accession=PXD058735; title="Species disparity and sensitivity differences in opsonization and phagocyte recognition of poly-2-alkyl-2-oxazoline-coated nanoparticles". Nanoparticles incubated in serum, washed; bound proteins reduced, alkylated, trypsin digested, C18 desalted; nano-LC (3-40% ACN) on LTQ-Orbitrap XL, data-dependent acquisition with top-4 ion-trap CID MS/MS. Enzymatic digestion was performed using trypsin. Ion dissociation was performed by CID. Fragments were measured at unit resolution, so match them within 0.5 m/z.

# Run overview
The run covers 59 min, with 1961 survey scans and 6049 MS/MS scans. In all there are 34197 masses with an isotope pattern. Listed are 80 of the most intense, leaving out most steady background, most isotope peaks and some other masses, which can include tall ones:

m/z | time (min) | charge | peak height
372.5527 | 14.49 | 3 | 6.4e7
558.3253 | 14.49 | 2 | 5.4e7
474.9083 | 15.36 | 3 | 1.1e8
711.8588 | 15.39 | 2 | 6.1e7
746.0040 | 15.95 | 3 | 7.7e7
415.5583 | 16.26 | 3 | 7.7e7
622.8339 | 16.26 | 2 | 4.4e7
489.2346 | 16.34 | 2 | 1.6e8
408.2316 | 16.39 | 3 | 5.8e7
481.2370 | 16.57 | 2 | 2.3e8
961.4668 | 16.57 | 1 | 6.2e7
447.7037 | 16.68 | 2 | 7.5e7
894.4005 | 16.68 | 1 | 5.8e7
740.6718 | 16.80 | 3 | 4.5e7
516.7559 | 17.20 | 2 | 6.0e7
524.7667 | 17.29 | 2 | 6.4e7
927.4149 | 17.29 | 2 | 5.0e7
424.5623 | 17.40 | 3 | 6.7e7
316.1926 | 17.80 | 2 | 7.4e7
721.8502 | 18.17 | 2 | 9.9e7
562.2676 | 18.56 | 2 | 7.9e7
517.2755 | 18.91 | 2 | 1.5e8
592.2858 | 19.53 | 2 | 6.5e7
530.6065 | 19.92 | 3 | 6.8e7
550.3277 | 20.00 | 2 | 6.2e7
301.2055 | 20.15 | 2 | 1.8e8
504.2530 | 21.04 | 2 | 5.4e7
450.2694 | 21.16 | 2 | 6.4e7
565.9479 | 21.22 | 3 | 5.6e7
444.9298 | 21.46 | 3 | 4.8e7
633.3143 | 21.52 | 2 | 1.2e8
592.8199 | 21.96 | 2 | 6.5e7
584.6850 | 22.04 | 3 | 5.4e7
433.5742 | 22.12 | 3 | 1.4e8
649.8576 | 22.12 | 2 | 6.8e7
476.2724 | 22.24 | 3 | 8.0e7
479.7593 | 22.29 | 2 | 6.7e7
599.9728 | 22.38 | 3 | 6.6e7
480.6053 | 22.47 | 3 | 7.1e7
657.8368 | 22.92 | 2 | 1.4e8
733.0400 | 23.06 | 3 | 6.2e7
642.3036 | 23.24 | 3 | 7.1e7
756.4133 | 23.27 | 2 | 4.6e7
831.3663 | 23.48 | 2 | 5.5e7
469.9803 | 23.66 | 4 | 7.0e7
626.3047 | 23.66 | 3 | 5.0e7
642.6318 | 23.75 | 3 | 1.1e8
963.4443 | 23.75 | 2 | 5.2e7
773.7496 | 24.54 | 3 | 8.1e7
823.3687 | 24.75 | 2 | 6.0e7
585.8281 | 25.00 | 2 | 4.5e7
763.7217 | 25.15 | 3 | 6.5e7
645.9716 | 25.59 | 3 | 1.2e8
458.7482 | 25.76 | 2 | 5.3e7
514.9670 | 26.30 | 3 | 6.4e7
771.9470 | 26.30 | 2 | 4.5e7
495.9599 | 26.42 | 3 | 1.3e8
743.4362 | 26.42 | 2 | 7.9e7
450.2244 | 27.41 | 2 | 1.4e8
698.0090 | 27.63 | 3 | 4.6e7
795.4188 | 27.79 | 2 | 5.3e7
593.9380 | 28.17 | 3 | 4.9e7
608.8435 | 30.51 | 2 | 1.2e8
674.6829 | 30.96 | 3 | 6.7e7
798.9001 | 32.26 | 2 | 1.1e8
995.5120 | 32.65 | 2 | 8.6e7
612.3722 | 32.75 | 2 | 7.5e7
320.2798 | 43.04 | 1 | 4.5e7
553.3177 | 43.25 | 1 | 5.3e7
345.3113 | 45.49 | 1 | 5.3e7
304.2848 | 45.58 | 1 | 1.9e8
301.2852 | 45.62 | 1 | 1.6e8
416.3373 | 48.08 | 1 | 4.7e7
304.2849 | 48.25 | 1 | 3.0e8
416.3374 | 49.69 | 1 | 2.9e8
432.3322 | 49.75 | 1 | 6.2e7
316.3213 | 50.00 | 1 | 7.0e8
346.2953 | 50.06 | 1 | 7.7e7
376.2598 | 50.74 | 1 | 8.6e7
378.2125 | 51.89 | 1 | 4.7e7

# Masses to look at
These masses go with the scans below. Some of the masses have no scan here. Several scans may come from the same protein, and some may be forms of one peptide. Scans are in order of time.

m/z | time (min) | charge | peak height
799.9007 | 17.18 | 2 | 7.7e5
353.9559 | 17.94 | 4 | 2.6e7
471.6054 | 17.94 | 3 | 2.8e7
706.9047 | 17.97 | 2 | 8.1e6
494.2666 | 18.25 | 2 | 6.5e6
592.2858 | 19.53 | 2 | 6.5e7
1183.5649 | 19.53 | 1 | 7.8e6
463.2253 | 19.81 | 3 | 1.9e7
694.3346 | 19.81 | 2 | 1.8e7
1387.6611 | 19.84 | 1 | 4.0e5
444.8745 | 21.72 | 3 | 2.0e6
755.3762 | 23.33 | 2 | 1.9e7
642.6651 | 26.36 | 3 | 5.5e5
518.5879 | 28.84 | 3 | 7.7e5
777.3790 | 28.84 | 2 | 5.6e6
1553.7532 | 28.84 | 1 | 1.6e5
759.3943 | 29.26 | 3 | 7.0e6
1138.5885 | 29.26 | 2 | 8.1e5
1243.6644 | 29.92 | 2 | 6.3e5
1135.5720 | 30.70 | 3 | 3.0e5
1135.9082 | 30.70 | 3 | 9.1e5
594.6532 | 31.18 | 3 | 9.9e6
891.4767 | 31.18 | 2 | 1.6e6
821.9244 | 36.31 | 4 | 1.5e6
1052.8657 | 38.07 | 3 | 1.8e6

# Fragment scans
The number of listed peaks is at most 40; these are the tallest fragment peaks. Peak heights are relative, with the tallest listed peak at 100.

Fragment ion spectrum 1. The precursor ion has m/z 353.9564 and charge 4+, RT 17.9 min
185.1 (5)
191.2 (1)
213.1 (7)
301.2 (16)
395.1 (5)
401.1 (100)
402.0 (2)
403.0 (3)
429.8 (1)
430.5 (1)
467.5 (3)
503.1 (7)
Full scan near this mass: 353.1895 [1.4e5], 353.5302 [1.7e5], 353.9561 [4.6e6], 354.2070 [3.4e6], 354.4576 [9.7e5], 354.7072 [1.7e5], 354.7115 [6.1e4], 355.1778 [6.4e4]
Best candidate: LVPVAENVHGHLK
Reliability: 90%
Competing matches: none close
Explained peaks:
y8++	467.5
y9++	503.1
y11+++	401.1
b2	213.1
a2	185.1

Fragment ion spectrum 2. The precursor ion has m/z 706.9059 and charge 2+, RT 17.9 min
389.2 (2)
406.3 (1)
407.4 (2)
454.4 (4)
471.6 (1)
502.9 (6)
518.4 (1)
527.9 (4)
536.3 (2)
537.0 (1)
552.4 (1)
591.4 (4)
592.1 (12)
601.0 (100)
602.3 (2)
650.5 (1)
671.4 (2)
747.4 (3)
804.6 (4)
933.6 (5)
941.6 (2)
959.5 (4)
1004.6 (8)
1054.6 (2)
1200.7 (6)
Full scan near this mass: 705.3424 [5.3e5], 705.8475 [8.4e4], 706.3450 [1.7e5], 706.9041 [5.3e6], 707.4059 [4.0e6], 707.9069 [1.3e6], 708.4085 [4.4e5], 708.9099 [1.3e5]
Best candidate: LVPVAENVHGHLK
Reliability: 99%
Competing matches: none close
Explained peaks:
y4	454.4
y8	933.6
y9	1004.6
y9++	502.9
y11	1200.7
y11++	601.0
b9	959.5
y11-H2O++	592.1
b9-H2O	941.6

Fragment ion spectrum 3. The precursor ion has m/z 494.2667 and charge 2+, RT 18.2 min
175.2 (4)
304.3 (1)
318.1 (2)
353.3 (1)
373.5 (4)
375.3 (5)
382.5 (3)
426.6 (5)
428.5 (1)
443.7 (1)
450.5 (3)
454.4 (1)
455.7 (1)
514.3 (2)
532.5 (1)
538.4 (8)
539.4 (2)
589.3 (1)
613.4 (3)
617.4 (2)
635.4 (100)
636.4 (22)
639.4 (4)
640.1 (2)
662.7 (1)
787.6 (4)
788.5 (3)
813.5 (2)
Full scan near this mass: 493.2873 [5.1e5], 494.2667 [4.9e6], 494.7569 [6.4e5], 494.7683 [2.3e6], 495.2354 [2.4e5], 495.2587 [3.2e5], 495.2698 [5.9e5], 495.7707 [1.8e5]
Best candidate: (pyro)-QLKPYAER
Reliability: 99%
Competing matches: none close
Explained peaks:
y1	175.2
y2	304.3
y3	375.3
y4	538.4
y5	635.4
y6++	382.5
b3	353.3
b4	450.5
b5	613.4
b7	813.5
y5-H2O	617.4
y6-H2O++	373.5
y4 isotope	539.4
y5 isotope	636.4

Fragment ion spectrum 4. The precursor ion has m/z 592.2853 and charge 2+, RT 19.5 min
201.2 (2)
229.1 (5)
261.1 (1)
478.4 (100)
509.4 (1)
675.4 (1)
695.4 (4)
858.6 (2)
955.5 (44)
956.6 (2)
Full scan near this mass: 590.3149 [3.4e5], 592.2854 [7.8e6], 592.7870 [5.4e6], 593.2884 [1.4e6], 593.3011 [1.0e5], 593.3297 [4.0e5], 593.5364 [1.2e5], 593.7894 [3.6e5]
Best candidate: VEPYGETFNK
Reliability: 99%
Competing matches: none close
Explained peaks:
y4	509.4
y6	695.4
y8	955.5
y8++	478.4
b2	229.1
b6	675.4
a2	201.2
y8 isotope	956.6

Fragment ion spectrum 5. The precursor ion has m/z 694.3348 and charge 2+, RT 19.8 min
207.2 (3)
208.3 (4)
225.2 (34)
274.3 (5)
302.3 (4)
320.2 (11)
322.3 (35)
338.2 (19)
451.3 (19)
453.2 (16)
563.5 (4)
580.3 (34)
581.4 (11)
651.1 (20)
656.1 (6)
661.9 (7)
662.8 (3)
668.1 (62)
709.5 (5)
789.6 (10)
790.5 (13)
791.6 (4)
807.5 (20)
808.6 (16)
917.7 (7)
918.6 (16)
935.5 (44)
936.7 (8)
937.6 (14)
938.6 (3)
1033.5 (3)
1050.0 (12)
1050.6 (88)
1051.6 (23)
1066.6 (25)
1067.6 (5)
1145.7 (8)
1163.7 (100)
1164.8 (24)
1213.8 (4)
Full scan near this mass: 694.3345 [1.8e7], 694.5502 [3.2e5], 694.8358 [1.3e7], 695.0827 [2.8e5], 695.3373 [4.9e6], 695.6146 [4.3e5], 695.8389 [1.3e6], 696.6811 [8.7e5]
Best candidate: SHLDQQVEEFR
Reliability: 99%
Competing matches: none close
Explained peaks:
y2	322.3
y3	451.3
y4	580.3
y6	807.5
y7	935.5
y8	1050.6
y9	1163.7
y10++	651.1
b2	225.2
b3	338.2
b4	453.2
b5	581.4
b6	709.5
b8	937.6
b9	1066.6
b10	1213.8
y6-H2O	789.6
y8-NH3	1033.5
y9-H2O	1145.7
b2-H2O	207.2
b2-NH3	208.3
b3-H2O	320.2
b7-H2O or y6-NH3	790.5
y7 isotope	936.7
b8 isotope	938.6
y8 isotope	1051.6
b9 isotope	1067.6
y9 isotope	1164.8

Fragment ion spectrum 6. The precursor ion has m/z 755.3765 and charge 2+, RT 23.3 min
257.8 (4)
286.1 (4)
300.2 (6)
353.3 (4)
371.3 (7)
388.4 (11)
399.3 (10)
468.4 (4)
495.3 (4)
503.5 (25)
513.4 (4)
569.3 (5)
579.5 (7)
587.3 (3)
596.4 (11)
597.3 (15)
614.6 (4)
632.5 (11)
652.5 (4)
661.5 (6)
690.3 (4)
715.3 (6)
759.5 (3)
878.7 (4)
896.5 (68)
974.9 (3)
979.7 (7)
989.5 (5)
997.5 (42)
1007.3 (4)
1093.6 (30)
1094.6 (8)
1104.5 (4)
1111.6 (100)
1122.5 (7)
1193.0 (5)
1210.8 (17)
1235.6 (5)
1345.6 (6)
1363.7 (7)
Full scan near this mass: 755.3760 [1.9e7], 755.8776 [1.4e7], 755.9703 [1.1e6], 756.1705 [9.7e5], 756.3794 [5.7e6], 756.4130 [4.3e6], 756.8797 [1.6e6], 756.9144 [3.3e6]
Best candidate: LGEVNTYTEDLQK
Reliability: 99%
Competing matches: none close
Explained peaks:
y3	388.4
y4	503.5
y5	632.5
y7	896.5
y8	997.5
y9	1111.6
y10	1210.8
b3	300.2
b4	399.3
b5	513.4
b10	1122.5
b11	1235.6
b12	1363.7
y9-H2O	1093.6
y11-H2O++	661.5
b5-H2O	495.3
b6-H2O	596.4
b6-NH3	597.3
b7-H2O	759.5
b9-H2O	989.5
b10-H2O	1104.5

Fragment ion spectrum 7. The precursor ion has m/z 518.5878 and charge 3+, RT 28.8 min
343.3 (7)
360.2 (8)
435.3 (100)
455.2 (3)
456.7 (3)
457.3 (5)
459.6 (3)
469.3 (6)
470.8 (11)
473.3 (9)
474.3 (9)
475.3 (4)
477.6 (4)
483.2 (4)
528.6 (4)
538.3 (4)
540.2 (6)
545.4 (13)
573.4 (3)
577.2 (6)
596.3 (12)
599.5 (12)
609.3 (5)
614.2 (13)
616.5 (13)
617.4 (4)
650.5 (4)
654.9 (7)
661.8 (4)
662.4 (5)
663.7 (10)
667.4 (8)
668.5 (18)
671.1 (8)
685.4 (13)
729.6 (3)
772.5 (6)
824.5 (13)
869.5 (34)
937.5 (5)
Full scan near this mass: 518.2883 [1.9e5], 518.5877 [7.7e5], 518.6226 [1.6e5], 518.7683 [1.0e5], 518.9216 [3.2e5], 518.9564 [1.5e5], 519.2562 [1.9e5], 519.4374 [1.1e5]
Best candidate: NLEASVAPYADEFK
Reliability: 99%
Competing matches: none close
Explained peaks:
y4	538.3
y5	609.3
y6	772.5
y7	869.5
y7++	435.3
y8++	470.8
y11++	599.5
y12++	663.7
b7	685.4
b7++	343.3
b9++	473.3
b6-H2O	596.3
b7-H2O	667.4

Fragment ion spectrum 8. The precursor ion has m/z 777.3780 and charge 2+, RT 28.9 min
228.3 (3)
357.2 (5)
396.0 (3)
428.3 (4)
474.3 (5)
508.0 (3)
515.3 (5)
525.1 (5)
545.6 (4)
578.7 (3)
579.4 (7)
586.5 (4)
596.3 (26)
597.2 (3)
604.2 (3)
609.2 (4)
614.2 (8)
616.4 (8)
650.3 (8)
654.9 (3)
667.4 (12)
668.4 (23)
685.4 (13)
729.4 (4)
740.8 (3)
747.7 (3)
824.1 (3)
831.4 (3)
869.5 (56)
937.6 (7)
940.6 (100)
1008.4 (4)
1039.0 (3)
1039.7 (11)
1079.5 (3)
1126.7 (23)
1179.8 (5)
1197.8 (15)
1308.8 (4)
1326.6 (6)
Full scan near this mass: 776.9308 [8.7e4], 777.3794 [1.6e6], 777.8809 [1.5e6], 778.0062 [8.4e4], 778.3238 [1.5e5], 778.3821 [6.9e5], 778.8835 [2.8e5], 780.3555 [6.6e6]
Same neutral mass as scan 7, at another charge and at about the same time. Shared peaks include scan 7's b7, y5 and y7.
Best candidate: NLEASVAPYADEFK
Reliability: 99%
Competing matches: none close
Explained peaks:
y5	609.2
y7	869.5
y8	940.6
y9	1039.7
y10	1126.7
y11	1197.8
y12	1326.6
b2	228.3
b3	357.2
b4	428.3
b5	515.3
b6	614.2
b7	685.4
y11-H2O	1179.8
y12-H2O	1308.8
b6-H2O	596.3
b7-H2O	667.4
b7-NH3	668.4
a6	586.5
b6-H2O isotope	597.2

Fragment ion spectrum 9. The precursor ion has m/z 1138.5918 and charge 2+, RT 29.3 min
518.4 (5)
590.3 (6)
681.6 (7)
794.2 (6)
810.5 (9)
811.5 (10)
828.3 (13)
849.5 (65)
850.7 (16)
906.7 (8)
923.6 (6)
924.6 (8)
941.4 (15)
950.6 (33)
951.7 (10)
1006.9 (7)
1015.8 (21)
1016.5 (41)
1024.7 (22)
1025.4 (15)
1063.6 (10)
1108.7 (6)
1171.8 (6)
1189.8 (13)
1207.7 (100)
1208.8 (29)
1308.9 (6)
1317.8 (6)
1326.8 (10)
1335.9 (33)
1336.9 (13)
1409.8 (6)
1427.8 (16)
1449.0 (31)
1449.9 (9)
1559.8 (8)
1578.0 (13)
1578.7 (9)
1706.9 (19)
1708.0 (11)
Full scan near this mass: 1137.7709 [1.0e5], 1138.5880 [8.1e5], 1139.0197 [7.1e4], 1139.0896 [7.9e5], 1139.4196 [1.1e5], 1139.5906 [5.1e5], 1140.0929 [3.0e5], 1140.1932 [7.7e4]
Best candidate: IDQNVEELKGSLTPYAEELK
Reliability: 99%
Competing matches: none close
Explained peaks:
y4	518.4
y7	849.5
y8	950.6
y9	1063.6
y11	1207.7
y12	1335.9
y13	1449.0
y14	1578.0
y15	1706.9
y18++	1024.7
b7	828.3
b8	941.4
b12	1326.8
b13	1427.8
y11-H2O	1189.8
y12-H2O	1317.8
y14-H2O	1559.8
y18-H2O++	1015.8
b7-H2O	810.5
b7-NH3	811.5
b8-H2O	923.6
b8-NH3	924.6
b10-H2O	1108.7
b12-H2O	1308.9
b13-H2O	1409.8
y7 isotope	850.7
y8 isotope	951.7
y11 isotope	1208.8
y12 isotope	1336.9
y13 isotope	1449.9
y15 isotope	1708.0

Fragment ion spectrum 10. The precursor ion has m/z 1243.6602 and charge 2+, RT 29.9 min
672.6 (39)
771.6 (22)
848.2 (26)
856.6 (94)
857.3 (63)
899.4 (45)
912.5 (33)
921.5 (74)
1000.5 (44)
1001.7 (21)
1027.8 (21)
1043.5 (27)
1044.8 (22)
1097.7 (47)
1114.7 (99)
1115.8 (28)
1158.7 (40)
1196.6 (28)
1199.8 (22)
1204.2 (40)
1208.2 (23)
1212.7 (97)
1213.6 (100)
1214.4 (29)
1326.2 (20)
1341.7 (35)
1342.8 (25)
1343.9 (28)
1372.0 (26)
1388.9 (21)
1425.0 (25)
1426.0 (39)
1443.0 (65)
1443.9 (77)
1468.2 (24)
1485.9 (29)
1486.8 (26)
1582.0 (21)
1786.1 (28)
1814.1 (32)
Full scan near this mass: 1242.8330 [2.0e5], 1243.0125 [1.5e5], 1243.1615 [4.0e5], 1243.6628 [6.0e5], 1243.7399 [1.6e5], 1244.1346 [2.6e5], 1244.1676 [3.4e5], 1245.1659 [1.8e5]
Best candidate: LGPFTEELRTQVNTQVQQLQR isolated at M+1
Reliability: 95%
Competing matches: none close
Explained peaks:
y5	672.6
y6	771.6
y7	899.4
y8	1000.5
y9	1114.7
y10	1213.6
y11	1341.7
y12	1443.0
y14++	856.6
y15++	921.5
b9	1043.5
b13	1485.9
b16	1814.1
y10-NH3	1196.6
y13-NH3	1582.0
a16	1786.1
y8 isotope	1001.7
y9 isotope	1115.8
y10 isotope	1214.4
y11 isotope	1342.8
b13 isotope	1486.8

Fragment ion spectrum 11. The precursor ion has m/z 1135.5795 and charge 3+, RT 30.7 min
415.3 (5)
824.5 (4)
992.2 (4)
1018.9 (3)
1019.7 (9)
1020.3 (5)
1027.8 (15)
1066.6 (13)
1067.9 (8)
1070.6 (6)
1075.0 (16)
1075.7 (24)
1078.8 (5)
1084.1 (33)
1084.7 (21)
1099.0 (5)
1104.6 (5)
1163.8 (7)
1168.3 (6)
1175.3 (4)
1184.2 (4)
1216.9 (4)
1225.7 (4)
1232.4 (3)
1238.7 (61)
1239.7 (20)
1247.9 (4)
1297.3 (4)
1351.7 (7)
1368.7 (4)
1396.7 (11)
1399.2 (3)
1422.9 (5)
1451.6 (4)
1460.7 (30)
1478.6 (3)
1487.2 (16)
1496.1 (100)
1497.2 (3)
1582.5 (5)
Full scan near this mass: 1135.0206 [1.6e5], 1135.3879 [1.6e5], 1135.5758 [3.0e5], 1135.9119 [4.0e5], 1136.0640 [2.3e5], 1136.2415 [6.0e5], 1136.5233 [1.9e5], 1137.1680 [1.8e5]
Best candidate: VNTFFSTLKEEASQGQSQALPAQEKAQAPLEG
Reliability: 90%
Competing matches: none close
Explained peaks:
y4	415.3
y10	1070.6
y12	1238.7
y14	1422.9
y20++	1019.7
y23++	1184.2
b18++	992.2
b19++	1027.8
b20++	1084.1
b22++	1168.3
b23++	1232.4
b27++	1460.7
b28++	1496.1
y23-H2O++	1175.3
b20-H2O++	1075.0
b28-H2O++ or b28-NH3++	1487.2
y12 isotope	1239.7

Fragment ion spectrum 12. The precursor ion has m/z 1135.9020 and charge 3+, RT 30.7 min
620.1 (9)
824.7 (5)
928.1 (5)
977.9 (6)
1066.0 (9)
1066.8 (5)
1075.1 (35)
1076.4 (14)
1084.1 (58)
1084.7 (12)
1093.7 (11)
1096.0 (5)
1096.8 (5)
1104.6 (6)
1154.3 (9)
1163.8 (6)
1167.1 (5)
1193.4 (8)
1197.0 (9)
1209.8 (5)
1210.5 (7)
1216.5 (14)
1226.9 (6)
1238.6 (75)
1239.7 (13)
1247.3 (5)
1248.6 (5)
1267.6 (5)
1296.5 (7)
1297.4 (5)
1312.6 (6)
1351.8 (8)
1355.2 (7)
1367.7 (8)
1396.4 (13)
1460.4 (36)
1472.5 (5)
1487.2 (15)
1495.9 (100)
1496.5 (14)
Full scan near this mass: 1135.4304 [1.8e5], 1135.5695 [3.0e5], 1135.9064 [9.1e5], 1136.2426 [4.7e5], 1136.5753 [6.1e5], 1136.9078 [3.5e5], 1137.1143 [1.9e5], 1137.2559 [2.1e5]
Best candidate: VNTFFSTLKEEASQGQSQALPAQEKAQAPLEG isolated at M+1
Reliability: 85%
Competing matches: another sequence or form (15%)
Explained peaks:
y12	1238.6
y12++	620.1
y13	1351.8
y26++	1355.2
y28++	1472.5
b12	1367.7
b17++	928.1
b20++	1084.1
b26++	1396.4
b27++	1460.4
b28++	1495.9
b20-H2O++	1075.1
b28-H2O++ or b28-NH3++	1487.2
y12 isotope	1239.7

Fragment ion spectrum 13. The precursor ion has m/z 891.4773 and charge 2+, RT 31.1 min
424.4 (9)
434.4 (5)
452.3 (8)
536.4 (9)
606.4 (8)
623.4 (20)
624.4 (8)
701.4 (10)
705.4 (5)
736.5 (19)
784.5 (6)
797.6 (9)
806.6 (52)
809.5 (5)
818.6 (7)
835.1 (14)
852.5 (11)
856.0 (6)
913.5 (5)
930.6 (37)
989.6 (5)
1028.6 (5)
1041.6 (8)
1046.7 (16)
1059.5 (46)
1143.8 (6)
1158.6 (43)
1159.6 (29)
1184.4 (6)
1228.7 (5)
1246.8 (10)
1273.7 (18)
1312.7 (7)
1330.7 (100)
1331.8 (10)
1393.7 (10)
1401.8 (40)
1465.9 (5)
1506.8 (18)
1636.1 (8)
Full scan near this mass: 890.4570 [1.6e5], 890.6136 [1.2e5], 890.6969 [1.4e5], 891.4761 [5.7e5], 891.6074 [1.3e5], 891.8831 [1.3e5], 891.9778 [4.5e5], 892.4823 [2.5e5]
Best candidate: LGPLAGDVEGHLSFLEK
Reliability: 99%
Competing matches: none close
Explained peaks:
y4	536.4
y5	623.4
y6	736.5
y8	930.6
y9	1059.5
y10	1158.6
y11	1273.7
y12	1330.7
y13	1401.8
y13++	701.4
y15++	806.6
y16++	835.1
b5	452.3
b7	624.4
b9	852.5
b11	1046.7
b13	1246.8
b14	1393.7
b15	1506.8
b16	1636.1
b16++	818.6
y8-NH3	913.5
y9-H2O	1041.6
y12-H2O	1312.7
y15-H2O++	797.6
b5-H2O	434.4
b8-H2O	705.4
b11-H2O	1028.6
b13-H2O	1228.7
b16-H2O++	809.5
a5	424.4
y12 isotope	1331.8

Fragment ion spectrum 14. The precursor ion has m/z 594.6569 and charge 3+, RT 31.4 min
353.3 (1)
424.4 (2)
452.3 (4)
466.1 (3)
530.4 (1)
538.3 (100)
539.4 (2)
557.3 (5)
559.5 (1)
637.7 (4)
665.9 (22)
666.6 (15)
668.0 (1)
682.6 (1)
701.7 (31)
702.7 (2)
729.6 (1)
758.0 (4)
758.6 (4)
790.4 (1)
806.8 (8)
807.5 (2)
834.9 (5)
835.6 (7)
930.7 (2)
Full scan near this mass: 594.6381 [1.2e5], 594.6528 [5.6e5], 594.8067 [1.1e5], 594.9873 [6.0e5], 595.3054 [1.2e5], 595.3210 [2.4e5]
The same neutral mass as scan 13, in a different charge state and at about the same time. Shared peaks include that scan's b5, y13++, y15++ and y16++.
Best candidate: LGPLAGDVEGHLSFLEK
Reliability: 90%
Competing matches: none close
Explained peaks:
y8++	466.1
y11++	637.7
y12++	665.9
y13++	701.7
y14++	758.0
y15++	806.8
y15+++	538.3
y16++	834.9
b5	452.3

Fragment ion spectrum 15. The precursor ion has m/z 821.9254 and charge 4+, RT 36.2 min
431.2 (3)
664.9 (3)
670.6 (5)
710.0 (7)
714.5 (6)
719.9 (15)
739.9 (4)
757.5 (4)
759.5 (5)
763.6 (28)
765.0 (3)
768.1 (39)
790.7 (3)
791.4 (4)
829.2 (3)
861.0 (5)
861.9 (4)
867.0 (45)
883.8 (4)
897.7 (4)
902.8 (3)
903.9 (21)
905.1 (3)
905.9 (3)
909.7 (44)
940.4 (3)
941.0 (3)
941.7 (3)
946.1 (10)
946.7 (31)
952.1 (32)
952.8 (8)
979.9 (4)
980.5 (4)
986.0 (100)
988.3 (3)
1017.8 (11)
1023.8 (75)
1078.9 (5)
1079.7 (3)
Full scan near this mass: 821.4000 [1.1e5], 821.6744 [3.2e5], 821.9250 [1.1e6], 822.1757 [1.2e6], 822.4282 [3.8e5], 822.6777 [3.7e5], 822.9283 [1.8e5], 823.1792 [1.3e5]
Best candidate: SELTQQLNTLFQDKLGEVNTYTEDLQKK isolated at M+1
Reliability: 65%
Competing matches: SELTQQLNTLFQDKLGEVN(deam)TYTEDLQKK (15%); another sequence or form (20%)
Either deamidation, or the instrument picked a heavier isotope.
Explained peaks under the best match:
y16++	941.0
y24+++	952.1
y25+++	986.0
b4	431.2
y24-H2O+++	946.1

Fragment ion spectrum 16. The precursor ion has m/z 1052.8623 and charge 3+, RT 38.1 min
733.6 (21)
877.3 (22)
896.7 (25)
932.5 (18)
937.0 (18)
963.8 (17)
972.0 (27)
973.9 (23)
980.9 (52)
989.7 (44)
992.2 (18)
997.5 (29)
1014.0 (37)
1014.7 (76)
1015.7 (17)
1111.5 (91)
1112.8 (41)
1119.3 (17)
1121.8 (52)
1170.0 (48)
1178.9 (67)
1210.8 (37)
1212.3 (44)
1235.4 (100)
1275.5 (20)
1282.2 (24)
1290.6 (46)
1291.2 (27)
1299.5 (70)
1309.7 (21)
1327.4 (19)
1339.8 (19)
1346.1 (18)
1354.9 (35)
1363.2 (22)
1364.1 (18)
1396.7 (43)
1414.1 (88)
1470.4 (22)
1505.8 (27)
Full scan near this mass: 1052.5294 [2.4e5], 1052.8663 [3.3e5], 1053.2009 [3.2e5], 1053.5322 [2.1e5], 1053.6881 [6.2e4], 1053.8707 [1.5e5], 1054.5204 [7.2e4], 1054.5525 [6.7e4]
Best candidate: SELTQQLN(deam)TLFQDKLGEVNTYTEDLQK
Reliability: 45%
Competing matches: SELTQQLNTLFQDKLGEVNTYTEDLQK isolated at M+1 (20%); SELTQQLNTLFQ(deam)DKLGEVNTYTEDLQK (20%); another sequence or form (15%)
Either deamidation, or the instrument picked a heavier isotope.
Explained peaks under the best match:
y6	733.6
y7	896.7
y8	997.5
y9	1111.5
y10	1210.8
y11	1339.8
y12	1396.7
y15++	877.3
y17++	1014.7
y19++	1121.8
y20++	1178.9
y21++	1235.4
y24++	1414.1
y25+++	980.9
b17++	973.9
b26++	1505.8

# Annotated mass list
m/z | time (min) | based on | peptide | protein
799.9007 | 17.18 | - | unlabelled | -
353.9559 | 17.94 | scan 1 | LVPVAENVHGHLK | APOA4
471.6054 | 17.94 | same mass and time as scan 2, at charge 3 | LVPVAENVHGHLK | APOA4
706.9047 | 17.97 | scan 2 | LVPVAENVHGHLK | APOA4
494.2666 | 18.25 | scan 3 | (pyro)-QLKPYAER | APOA4
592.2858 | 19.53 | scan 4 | VEPYGETFNK | APOA4
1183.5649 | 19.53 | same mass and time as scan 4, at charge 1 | VEPYGETFNK | APOA4
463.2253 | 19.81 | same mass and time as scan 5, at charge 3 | SHLDQQVEEFR | APOA4
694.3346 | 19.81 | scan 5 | SHLDQQVEEFR | APOA4
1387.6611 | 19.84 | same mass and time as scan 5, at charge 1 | SHLDQQVEEFR | APOA4
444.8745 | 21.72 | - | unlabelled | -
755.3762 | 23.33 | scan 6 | LGEVNTYTEDLQK | APOA4
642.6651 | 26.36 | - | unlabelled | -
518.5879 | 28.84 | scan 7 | NLEASVAPYADEFK | APOA4
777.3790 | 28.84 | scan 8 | NLEASVAPYADEFK | APOA4
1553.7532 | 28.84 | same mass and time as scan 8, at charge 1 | NLEASVAPYADEFK | APOA4
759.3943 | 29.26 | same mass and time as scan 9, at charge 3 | IDQNVEELKGSLTPYAEELK | APOA4
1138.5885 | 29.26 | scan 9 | IDQNVEELKGSLTPYAEELK | APOA4
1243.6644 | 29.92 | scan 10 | LGPFTEELRTQVNTQVQQLQR isolated at M+1 | a variant or close relative of APOA4
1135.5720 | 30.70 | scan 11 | VNTFFSTLKEEASQGQSQALPAQEKAQAPLEG | APOA4
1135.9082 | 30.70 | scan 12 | VNTFFSTLKEEASQGQSQALPAQEKAQAPLEG isolated at M+1 | APOA4
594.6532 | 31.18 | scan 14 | LGPLAGDVEGHLSFLEK | APOA4
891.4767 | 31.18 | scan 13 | LGPLAGDVEGHLSFLEK | APOA4
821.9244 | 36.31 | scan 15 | SELTQQLNTLFQDKLGEVNTYTEDLQKK isolated at M+1 (uncertain) | APOA4, if the peptide is right
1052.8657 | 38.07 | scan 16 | SELTQQLN(deam)TLFQDKLGEVNTYTEDLQK (uncertain) | APOA4

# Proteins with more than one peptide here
- Scans 1, 2, 3, 4, 5, 6, 7, 8, 9, 10, 11, 12, 13, 14 and 16: 11 peptides of Apolipoprotein A-IV (APOA4, O46409, Sus scrofa) or of its close relatives. Scan 15 may belong here too.